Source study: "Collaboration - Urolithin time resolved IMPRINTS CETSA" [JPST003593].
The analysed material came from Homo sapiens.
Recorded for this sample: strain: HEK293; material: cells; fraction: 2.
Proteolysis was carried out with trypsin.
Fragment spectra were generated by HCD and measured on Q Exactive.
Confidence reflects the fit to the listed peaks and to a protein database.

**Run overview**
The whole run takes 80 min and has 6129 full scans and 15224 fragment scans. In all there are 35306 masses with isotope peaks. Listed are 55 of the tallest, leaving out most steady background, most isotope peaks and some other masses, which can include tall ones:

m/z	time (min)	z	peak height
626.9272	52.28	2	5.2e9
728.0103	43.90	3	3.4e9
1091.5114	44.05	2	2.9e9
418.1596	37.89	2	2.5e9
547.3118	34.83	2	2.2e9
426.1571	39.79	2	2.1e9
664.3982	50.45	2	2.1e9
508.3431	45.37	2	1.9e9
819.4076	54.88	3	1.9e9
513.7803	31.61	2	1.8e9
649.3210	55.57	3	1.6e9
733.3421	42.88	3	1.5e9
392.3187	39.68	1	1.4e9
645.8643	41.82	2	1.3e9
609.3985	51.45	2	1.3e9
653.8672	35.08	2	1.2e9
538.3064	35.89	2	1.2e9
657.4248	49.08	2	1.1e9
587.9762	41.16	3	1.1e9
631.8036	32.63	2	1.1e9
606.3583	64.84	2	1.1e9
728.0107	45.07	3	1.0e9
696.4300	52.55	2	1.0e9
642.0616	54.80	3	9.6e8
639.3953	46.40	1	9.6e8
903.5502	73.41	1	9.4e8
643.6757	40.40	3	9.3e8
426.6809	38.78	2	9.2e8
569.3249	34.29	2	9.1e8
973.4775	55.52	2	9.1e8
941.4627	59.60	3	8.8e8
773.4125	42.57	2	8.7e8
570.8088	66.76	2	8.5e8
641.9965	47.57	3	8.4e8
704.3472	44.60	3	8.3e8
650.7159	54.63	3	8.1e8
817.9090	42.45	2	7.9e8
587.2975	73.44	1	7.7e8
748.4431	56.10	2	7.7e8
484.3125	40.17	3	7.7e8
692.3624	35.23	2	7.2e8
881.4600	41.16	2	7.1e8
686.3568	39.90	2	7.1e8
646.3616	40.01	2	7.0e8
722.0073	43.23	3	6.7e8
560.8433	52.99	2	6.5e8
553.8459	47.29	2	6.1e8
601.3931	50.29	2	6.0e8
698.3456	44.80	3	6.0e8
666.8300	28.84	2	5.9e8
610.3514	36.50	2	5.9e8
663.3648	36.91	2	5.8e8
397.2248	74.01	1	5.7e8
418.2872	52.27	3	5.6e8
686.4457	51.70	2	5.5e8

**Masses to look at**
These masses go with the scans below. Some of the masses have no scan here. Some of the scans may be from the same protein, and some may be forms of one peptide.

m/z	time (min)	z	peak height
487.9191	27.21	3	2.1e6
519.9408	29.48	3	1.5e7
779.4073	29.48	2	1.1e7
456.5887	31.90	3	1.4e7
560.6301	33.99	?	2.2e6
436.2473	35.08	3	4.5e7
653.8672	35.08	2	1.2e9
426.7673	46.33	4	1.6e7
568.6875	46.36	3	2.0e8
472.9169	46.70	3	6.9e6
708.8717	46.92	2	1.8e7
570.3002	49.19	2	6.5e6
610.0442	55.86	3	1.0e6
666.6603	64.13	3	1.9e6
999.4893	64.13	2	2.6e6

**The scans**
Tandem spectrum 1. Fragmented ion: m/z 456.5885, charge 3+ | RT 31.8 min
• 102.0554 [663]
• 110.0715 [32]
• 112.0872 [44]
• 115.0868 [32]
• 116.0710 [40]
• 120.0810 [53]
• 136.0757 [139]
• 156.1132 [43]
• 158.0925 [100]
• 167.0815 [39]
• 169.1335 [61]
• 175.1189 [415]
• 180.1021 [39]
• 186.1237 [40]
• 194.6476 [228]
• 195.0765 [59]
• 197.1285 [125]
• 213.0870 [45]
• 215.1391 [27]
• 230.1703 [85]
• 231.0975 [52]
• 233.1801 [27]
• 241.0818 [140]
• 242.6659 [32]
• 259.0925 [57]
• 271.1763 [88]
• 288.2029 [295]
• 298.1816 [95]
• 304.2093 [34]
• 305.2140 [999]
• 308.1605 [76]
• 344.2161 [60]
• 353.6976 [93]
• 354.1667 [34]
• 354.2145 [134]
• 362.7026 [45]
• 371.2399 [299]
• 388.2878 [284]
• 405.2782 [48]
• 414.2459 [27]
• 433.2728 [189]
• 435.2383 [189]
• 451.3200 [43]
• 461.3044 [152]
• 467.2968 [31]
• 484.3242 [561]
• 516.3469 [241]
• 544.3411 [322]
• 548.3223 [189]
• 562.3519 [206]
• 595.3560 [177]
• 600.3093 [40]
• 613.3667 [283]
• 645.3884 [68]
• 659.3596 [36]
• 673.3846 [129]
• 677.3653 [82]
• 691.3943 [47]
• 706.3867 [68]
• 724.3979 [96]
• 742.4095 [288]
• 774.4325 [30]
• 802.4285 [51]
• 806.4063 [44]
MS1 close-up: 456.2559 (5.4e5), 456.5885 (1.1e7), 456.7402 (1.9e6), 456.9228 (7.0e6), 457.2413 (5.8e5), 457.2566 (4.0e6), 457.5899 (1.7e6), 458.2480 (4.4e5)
Peptide candidates:
1. EK[+304.2071]EELM[+15.9949]LR	confident, 99%
Ions assigned: whole tag = 305.2140, a1 = 102.0554, y4-CH4SO = 484.3242, y1 = 175.1189, b2-H2O = 544.3411, y3-CH4SO = 371.2399, y2 = 288.2029, y6-CH4SO = 742.4095, y5-CH4SO = 613.3667, b2 = 562.3519, y3 = 435.2383, y4 = 548.3223, b3-H2O = 673.3846, y1-NH3 = 158.0925, y2-NH3 = 271.1763, y5 = 677.3653, b4-H2O = 802.4285, b3 = 691.3943, imm. R-NH3 = 112.0872, y6 = 806.4063, y5-H2O = 659.3596

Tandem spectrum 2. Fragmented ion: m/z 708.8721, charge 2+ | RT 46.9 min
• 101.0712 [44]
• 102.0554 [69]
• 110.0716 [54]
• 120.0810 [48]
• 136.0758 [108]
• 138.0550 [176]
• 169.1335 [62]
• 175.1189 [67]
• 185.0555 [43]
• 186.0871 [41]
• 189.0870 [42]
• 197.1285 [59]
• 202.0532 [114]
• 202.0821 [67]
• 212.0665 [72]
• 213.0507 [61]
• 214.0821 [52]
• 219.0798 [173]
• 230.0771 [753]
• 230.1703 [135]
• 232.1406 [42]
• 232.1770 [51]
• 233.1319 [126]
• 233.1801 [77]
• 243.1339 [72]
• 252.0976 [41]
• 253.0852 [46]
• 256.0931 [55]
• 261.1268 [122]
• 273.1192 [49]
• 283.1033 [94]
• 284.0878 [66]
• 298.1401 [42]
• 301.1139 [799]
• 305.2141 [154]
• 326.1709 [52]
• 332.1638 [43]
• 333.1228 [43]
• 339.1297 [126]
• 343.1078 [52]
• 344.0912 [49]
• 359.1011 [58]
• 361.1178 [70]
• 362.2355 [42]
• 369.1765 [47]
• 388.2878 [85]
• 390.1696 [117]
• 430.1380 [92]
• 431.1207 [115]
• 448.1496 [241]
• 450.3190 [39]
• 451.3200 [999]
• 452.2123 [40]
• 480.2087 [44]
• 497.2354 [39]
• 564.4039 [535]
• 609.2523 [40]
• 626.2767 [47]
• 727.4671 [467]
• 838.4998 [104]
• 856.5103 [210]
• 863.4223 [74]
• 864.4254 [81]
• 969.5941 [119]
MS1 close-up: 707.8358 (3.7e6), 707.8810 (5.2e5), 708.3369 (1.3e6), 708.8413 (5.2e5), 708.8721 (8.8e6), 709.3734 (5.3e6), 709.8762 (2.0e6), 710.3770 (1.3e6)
Peptide candidates:
1. DNAM[+15.9949]LEYLK[+304.2071]	confident, 99%
Ions assigned: y1 = 451.3200, b3 = 301.1139, b2 = 230.0771, y2 = 564.4039, y3 = 727.4671, b4 = 448.1496, y4 = 856.5103, internal AM[+15.9949] = 219.0798, whole tag = 305.2141, internal M[+15.9949]L-CO = 233.1319, internal M[+15.9949]L = 261.1268, y5 = 969.5941, internal M[+15.9949]LE = 390.1696, b4-NH3 = 431.1207, imm. Y = 136.0758, y4-H2O = 838.4998, b3-H2O = 283.1033, b4-H2O = 430.1380, internal LE = 243.1339, b2-H2O = 212.0665, imm. E = 102.0554, a2 = 202.0821, b3-NH3 = 284.0878, b2-NH3 = 213.0507, a3 = 273.1192, b6-CH4SO = 626.2767, internal AM[+15.9949]L = 332.1638, internal NAM[+15.9949] = 333.1228, internal NA = 186.0871, b5-CH4SO = 497.2354

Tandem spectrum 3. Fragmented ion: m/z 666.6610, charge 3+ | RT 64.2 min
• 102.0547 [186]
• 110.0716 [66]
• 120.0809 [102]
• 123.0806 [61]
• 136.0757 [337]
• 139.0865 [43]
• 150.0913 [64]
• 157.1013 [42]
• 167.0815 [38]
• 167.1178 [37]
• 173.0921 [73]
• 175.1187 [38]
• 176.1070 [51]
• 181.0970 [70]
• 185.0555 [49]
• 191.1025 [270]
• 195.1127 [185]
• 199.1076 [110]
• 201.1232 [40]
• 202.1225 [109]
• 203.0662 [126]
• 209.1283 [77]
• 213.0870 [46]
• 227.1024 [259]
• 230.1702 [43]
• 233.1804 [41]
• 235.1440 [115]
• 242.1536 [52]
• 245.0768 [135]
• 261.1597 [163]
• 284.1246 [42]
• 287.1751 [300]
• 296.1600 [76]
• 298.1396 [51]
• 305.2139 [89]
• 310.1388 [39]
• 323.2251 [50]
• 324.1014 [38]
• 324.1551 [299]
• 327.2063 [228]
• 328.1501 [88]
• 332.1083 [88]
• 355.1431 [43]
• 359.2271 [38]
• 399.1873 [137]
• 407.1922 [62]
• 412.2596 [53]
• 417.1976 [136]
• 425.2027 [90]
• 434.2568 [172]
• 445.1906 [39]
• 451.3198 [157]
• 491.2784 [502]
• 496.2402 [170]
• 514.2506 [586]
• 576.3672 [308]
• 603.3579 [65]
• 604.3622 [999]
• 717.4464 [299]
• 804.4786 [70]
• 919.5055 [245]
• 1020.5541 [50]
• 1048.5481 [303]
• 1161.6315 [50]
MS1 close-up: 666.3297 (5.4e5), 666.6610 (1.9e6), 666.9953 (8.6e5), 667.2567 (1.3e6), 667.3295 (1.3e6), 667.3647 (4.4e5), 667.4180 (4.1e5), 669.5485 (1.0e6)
Peptide candidates:
1. [+304.2071]-EGILSDEIYC[+57.0215]PPETA	confident, 99%
Ions assigned: b3 = 604.3622, y5 = 514.2506, b2 = 491.2784, imm. Y = 136.0757, a3 = 576.3672, b7 = 1048.5481, internal PPE = 324.1551, b4 = 717.4464, y2 = 191.1025, internal PE = 227.1024, b6 = 919.5055, imm. E = 102.0547, internal PP = 195.1127, b1 = 434.2568, y5-H2O = 496.2402, y4-H2O = 399.1873, y4 = 417.1976, internal DE = 245.0768, internal SD = 203.0662, internal PE-CO = 199.1076, internal PPET = 425.2027, whole tag = 305.2139, internal SDE = 332.1083, internal PET = 328.1501, y2-H2O = 173.0921, b5 = 804.4786, b8 = 1161.6315, a7 = 1020.5541, internal SD-H2O = 185.0555, internal C[+57.0215]PP = 355.1431, internal LS = 201.1232, internal PET-H2O = 310.1388, internal LSDE = 445.1906, internal YC[+57.0215] = 324.1014, internal PP-CO = 167.1178

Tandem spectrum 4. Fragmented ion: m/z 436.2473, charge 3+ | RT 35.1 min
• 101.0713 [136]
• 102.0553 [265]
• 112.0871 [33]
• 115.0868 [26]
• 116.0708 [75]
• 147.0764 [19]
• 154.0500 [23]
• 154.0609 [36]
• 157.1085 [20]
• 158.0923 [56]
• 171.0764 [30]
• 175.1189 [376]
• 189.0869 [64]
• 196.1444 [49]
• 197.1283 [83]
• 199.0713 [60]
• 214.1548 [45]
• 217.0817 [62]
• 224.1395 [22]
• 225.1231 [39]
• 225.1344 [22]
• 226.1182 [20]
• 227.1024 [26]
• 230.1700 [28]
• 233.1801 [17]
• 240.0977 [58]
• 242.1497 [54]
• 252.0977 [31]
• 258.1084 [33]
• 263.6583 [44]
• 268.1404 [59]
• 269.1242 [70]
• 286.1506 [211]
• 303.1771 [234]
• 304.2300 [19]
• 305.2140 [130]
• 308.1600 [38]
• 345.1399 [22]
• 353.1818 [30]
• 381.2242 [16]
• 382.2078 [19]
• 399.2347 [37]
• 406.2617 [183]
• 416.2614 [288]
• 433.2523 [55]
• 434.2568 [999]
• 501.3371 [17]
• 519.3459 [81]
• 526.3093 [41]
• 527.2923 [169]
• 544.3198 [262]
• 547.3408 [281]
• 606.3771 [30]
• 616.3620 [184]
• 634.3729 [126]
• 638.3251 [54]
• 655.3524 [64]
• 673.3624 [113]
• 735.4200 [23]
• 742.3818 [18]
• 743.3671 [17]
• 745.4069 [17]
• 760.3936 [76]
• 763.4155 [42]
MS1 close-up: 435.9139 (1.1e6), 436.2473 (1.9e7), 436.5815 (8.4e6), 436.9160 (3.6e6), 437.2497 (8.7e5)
Peptide candidates:
1. [+304.2071]-ELSEQIQR	confident, 99%
Ions assigned: b1 = 434.2568, y1 = 175.1189, y3 = 416.2614, b2 = 547.3408, imm. E = 102.0553, y4 = 544.3198, y2 = 303.1771, y2-NH3 = 286.1506, b3-H2O = 616.3620, a1 = 406.2617, y4-NH3 = 527.2923, imm. Q = 101.0713, whole tag = 305.2140, b3 = 634.3729, y5 = 673.3624, a2 = 519.3459, y6 = 760.3936, internal SE-CO = 189.0869, y5-H2O = 655.3524, internal SE = 217.0817, internal SE-H2O = 199.0713, internal EQ-H2O = 240.0977, y1-NH3 = 158.0923, internal QI = 242.1497, internal QI-CO = 214.1548, b4 = 763.4155, y4-H2O = 526.3093, y3-NH3 = 399.2347, internal EQ = 258.1084, imm. R-NH3 = 112.0871, a3 = 606.3771, a4 = 735.4200, internal SEQ = 345.1399, y1-H2O = 157.1085, y6-H2O = 742.3818, b4-H2O = 745.4069, y6-NH3 = 743.3671

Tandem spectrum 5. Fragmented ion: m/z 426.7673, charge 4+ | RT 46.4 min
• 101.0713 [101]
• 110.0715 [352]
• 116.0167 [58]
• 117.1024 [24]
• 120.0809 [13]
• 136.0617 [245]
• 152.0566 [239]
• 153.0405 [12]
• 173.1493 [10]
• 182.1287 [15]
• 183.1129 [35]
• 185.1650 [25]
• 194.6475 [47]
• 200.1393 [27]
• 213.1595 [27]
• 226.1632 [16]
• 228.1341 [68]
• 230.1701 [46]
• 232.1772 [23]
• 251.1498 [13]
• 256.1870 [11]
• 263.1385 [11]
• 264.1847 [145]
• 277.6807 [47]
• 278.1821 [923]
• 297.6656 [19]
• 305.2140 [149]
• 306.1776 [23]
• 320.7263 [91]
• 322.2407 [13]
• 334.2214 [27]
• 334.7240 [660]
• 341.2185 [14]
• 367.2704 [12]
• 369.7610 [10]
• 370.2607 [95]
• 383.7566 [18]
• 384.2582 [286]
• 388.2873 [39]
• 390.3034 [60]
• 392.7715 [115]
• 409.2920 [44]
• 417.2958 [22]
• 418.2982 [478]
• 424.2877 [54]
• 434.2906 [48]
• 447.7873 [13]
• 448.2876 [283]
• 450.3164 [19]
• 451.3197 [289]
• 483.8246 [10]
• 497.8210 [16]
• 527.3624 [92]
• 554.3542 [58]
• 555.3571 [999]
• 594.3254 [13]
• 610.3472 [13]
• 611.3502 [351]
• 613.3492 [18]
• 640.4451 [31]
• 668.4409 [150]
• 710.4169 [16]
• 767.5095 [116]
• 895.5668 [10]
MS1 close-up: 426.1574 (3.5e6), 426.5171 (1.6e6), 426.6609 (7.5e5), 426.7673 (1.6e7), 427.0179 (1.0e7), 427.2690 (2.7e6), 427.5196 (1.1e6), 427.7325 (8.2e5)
Peptide candidates:
1. [+304.2071]-LHIVQVVC[+57.0215]K[+304.2071]	confident, 99%
Ions assigned: b2 = 555.3571, b2++ = 278.1821, b3++ = 334.7240, b1 = 418.2982, imm. H = 110.0715, y2 = 611.3502, y1 = 451.3197, b4++ = 384.2582, b5++ = 448.2876, b3 = 668.4409, whole tag = 305.2140, b4 = 767.5095, imm. Q = 101.0713, a2 = 527.3624, internal VQ = 228.1341, a1 = 390.3034, y1-NH3 = 434.2906, a3 = 640.4451, internal IV = 213.1595, internal VQ-CO = 200.1393, internal IV-CO = 185.1650, y2++ = 306.1776, y2-NH3++ = 297.6656, y1++ = 226.1632, b6++ = 497.8210, y3 = 710.4169, internal IVQ = 341.2185, internal HI = 251.1498, y2-NH3 = 594.3254, b5 = 895.5668

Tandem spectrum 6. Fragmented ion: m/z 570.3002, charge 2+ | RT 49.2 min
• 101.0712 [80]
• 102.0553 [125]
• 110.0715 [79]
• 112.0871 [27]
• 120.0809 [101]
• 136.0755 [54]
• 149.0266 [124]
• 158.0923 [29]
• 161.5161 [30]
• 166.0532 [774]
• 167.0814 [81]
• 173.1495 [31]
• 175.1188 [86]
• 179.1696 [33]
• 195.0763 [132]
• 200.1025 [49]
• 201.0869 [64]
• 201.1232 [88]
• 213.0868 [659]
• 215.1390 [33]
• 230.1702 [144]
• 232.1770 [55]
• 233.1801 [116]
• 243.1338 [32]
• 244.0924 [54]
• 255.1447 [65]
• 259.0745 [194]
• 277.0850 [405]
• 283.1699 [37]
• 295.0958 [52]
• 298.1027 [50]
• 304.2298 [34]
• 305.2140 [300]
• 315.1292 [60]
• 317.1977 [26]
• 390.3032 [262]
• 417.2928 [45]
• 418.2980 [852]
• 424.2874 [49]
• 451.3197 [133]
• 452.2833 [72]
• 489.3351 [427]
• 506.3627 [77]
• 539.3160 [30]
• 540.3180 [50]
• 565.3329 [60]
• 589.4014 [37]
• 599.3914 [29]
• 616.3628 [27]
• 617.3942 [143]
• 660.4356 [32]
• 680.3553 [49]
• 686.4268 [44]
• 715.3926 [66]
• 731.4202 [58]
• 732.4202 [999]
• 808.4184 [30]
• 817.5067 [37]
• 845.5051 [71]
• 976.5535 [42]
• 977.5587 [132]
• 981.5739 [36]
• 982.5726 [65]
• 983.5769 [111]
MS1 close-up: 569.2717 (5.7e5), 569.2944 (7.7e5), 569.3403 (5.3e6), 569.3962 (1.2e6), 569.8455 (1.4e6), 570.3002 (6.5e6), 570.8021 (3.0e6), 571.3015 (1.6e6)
Peptide candidates:
1. [+304.2071]-IAQDLEM[+15.9949]	confident, 99%
Ions assigned: b4 = 732.4202, b1 = 418.2980, y1 = 166.0532, b2 = 489.3351, y2-H2O = 277.0850, whole tag = 305.2140, a1 = 390.3032, b3 = 617.3942, imm. E = 102.0553, imm. Q = 101.0712, b5 = 845.5051, b4-NH3 = 715.3926, internal AQD = 315.1292, internal QD = 244.0924, y2 = 295.0958, internal AQ = 200.1025, a5 = 817.5067, a3 = 589.4014, internal LE-CO = 215.1390, internal LE = 243.1338

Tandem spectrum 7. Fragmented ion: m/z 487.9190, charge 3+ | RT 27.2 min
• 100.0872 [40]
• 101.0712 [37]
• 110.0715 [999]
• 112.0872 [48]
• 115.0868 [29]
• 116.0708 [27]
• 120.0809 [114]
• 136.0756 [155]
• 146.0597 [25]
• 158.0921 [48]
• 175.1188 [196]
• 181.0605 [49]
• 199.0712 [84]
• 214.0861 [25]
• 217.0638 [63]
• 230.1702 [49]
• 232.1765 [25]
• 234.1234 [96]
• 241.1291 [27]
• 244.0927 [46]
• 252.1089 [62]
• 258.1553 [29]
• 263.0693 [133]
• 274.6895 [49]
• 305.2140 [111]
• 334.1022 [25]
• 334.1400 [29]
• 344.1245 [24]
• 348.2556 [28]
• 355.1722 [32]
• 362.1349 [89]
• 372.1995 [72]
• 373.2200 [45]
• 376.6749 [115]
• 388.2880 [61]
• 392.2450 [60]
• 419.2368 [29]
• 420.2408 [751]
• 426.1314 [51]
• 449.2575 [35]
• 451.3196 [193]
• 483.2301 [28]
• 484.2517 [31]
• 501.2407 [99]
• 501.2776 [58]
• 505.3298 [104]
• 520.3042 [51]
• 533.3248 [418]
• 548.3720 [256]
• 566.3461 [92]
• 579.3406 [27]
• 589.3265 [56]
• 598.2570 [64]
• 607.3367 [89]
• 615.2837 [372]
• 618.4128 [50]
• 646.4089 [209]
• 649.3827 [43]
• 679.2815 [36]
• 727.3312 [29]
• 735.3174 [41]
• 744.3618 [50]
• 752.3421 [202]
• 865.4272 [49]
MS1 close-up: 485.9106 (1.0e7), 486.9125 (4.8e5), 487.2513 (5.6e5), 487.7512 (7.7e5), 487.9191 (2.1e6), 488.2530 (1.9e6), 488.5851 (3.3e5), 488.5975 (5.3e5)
Peptide candidates:
1. [+304.2071]-DIIHNENM[+15.9949]R	confident, 98%
Ions assigned: imm. H = 110.0715, b1 = 420.2408, b2 = 533.3248, y5-CH4SO = 615.2837, b3 = 646.4089, y6-CH4SO = 752.3421, y1 = 175.1188, whole tag = 305.2140, a2 = 505.3298, y4-CH4SO = 501.2407, y3-CH4SO = 372.1995, internal HN = 252.1089, a3 = 618.4128, y7-CH4SO = 865.4272, y1-NH3 = 158.0921, imm. R-NH3 = 112.0872, internal NE = 244.0927, y5 = 679.2815, b5++ = 449.2575, y2-CH4SO = 258.1553

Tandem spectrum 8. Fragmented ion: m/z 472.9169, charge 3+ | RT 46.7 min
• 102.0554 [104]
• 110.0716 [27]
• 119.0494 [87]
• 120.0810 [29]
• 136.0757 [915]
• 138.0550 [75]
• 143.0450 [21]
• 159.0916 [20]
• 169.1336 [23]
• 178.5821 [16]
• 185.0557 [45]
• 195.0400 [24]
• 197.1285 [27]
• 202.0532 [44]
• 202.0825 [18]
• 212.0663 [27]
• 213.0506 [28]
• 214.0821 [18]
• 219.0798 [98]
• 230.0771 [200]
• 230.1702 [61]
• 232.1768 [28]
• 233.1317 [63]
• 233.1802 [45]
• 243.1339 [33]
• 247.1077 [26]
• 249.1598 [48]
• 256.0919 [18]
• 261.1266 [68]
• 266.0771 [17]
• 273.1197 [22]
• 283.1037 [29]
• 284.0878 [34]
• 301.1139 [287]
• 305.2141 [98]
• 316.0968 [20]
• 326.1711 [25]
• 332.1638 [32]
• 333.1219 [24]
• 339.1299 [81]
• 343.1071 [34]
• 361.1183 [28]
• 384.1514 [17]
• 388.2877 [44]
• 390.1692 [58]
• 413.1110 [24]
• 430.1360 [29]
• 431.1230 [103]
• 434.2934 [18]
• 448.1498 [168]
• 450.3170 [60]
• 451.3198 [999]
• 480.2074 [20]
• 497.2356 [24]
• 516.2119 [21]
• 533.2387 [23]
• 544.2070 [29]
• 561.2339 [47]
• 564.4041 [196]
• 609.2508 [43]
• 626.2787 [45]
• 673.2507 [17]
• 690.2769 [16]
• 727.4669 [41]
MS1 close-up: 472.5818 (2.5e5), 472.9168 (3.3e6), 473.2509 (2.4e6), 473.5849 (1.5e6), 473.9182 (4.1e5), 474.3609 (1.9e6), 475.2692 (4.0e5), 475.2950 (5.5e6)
The same neutral mass as scan 2, in a different charge state and at about the same time. The peaks in common include scan 2's b2, b3, b4, y1, y2 and y3.
Peptide candidates:
1. DNAM[+15.9949]LEYLK[+304.2071]	confident, 99%
Ions assigned: y1 = 451.3198, imm. Y = 136.0757, b3 = 301.1139, b2 = 230.0771, y2 = 564.4041, b4 = 448.1498, imm. E = 102.0554, b4-NH3 = 431.1230, internal AM[+15.9949] = 219.0798, whole tag = 305.2141, internal M[+15.9949]L = 261.1266, internal M[+15.9949]L-CO = 233.1317, internal M[+15.9949]LE = 390.1692, b5 = 561.2339, b6-CH4SO = 626.2787, y3 = 727.4669, b3-NH3 = 284.0878, internal LE = 243.1339, internal AM[+15.9949]L = 332.1638, b4-H2O = 430.1360, b3-H2O = 283.1037, b5-NH3 = 544.2070, b2-NH3 = 213.0506, b2-H2O = 212.0663, b5-CH4SO = 497.2356, internal NAM[+15.9949] = 333.1219, a5 = 533.2387, a3 = 273.1197, y1-NH3 = 434.2934, a2 = 202.0825, b6-NH3 = 673.2507, b4-CH4SO = 384.1514, b6 = 690.2769

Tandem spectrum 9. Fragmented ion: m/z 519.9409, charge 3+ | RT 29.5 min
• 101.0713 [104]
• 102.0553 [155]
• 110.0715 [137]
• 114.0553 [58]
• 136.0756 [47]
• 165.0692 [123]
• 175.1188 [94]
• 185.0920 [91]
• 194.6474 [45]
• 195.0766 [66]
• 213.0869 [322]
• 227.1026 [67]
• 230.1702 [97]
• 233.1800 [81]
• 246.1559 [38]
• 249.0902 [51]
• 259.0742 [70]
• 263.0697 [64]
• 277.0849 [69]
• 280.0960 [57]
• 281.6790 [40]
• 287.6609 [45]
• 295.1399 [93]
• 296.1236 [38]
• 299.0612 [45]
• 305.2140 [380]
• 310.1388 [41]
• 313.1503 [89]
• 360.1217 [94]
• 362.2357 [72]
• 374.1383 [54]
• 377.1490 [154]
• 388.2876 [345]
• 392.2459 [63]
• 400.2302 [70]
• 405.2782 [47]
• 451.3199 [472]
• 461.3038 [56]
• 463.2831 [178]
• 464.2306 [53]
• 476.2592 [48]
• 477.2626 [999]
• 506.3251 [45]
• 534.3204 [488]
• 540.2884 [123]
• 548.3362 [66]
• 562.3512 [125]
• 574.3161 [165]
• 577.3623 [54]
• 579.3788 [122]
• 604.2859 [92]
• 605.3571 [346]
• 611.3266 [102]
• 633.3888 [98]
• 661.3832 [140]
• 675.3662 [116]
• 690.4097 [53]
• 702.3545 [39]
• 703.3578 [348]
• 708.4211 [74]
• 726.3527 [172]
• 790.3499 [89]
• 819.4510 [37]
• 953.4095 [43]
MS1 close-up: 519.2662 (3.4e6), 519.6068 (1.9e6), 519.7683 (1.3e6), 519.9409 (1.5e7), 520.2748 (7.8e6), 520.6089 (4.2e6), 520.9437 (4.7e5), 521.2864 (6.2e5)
Peptide candidates:
1. [+304.2071]-GDPEM[+15.9949]EQK[+304.2071]	confident, 99%
Ions assigned: b2 = 477.2626, y1 = 451.3199, whole tag = 305.2140, b4 = 703.3578, b3 = 574.3161, imm. E = 102.0553, y2-NH3 = 562.3512, y2 = 579.3788, a4 = 675.3662, imm. Q = 101.0713, y3 = 708.4211, b1 = 362.2357, internal PEM[+15.9949] = 374.1383, y3-H2O = 690.4097, y2-NH3++ = 281.6790

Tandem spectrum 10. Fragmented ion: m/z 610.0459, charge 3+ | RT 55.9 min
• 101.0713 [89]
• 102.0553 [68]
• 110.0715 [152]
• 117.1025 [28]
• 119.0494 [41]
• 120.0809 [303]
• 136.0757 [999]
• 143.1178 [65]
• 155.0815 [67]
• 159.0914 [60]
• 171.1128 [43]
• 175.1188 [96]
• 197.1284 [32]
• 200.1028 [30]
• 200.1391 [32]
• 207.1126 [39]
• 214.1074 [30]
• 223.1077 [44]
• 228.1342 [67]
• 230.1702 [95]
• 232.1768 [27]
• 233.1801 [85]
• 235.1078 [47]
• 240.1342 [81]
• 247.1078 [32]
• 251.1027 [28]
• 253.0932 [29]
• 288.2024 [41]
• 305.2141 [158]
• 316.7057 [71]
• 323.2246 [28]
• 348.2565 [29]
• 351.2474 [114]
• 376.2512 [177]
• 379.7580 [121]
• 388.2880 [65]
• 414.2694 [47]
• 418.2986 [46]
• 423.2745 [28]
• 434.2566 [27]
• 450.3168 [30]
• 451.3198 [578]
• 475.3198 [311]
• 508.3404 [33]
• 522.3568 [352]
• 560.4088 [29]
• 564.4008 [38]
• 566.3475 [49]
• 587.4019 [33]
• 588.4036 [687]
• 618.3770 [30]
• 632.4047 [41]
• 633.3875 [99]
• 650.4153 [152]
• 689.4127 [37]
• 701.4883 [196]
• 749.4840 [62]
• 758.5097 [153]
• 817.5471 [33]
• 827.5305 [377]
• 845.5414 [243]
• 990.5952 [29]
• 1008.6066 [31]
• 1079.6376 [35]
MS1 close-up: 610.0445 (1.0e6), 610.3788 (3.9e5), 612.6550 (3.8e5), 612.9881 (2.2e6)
Peptide candidates:
1. [+304.2071]-AVLLGSYAVQAK[+304.2071]	confident, 99%
Ions assigned: imm. Y = 136.0757, b3 = 588.4036, y1 = 451.3198, b6-H2O = 827.5305, y2 = 522.3568, b2 = 475.3198, b6 = 845.5414, b4 = 701.4883, b1 = 376.2512, whole tag = 305.2141, b5 = 758.5097, y3 = 650.4153, y3-NH3 = 633.3875, imm. Q = 101.0713, internal VQ = 228.1342, internal LG-CO = 143.1178, y4 = 749.4840, internal YA = 235.1078, internal SY-CO = 223.1077, internal LG = 171.1128, y3-H2O = 632.4047, internal YA-CO = 207.1126, b8 = 1079.6376, a6 = 817.5471, internal VQ-CO = 200.1391, b7 = 1008.6066, internal QA = 200.1028, b7-H2O = 990.5952, a3 = 560.4088, a1 = 348.2565, internal SY = 251.1027

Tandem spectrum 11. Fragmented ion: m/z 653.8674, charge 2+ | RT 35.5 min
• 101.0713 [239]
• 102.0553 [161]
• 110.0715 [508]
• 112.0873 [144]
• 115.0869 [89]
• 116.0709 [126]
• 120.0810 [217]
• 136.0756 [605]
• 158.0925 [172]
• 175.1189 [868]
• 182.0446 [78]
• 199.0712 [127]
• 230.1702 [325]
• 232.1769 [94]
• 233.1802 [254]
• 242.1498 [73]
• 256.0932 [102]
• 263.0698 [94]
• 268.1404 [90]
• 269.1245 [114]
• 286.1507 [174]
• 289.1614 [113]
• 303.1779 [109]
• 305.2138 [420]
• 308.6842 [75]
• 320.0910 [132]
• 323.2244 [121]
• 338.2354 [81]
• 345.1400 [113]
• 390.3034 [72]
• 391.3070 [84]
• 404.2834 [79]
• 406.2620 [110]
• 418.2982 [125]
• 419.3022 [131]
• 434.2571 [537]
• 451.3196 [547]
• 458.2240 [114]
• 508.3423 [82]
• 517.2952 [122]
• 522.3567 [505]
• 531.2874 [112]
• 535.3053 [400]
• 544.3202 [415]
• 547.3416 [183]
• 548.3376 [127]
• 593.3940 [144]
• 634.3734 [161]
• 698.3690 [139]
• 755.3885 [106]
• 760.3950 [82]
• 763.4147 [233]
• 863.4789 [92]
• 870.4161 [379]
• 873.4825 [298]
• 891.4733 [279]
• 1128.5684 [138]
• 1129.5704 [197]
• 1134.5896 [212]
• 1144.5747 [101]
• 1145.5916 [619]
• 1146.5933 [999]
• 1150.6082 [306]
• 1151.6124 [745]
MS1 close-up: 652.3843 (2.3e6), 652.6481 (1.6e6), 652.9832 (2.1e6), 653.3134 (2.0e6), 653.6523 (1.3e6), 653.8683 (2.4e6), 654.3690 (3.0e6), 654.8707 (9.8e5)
Same neutral mass as scan 4, in a different charge state and at about the same time. Shared peaks include scan 4's b1, b2, b3, b4, y1, y2, y4 and y6.
Peptide candidates:
1. [+304.2071]-ELSEQIQR	confident, 99%
Ions assigned: y1 = 175.1189, b1 = 434.2571, whole tag = 305.2138, y4 = 544.3202, y7 = 873.4825, b5 = 891.4733, imm. Q = 101.0713, b4 = 763.4147, b2 = 547.3416, y2-NH3 = 286.1507, y1-NH3 = 158.0925, imm. E = 102.0553, b3 = 634.3734, imm. R-NH3 = 112.0873, internal LSEQ = 458.2240, internal SEQ = 345.1400, a1 = 406.2620, y2 = 303.1779, a5 = 863.4789, y6 = 760.3950

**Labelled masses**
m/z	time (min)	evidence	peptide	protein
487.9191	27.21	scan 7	[+304.2071]-DIIHNENM[+15.9949]R	EZR
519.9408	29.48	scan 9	[+304.2071]-GDPEM[+15.9949]EQK[+304.2071]	PFAS
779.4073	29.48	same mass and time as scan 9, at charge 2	[+304.2071]-GDPEM[+15.9949]EQK[+304.2071]	PFAS
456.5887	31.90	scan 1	EK[+304.2071]EELM[+15.9949]LR	EZR
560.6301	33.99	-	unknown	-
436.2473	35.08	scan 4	[+304.2071]-ELSEQIQR	EZR
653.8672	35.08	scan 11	[+304.2071]-ELSEQIQR	EZR
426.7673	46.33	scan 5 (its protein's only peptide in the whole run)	[+304.2071]-LHIVQVVC[+57.0215]K[+304.2071]	CLIC1 (rests on one peptide)
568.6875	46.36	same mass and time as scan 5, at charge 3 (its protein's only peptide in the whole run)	[+304.2071]-LHIVQVVC[+57.0215]K[+304.2071]	CLIC1 (rests on one peptide)
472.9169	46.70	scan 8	DNAM[+15.9949]LEYLK[+304.2071]	EZR
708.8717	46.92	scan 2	DNAM[+15.9949]LEYLK[+304.2071]	EZR
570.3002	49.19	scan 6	[+304.2071]-IAQDLEM[+15.9949]	EZR (or a close relative)
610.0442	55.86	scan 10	[+304.2071]-AVLLGSYAVQAK[+304.2071]	EZR
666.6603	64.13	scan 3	[+304.2071]-EGILSDEIYC[+57.0215]PPETA	EZR
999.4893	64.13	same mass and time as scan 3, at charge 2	[+304.2071]-EGILSDEIYC[+57.0215]PPETA	EZR

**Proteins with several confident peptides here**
- Scans 1, 2, 3, 4, 6, 7, 8, 10 and 11: 7 peptides of Ezrin (EZR, P15311). These scans cover residues 108-133, 185-200, 343-350, 364-371 and 551-559 of its 586 residues. 1 of the peptides could also come from a close relative.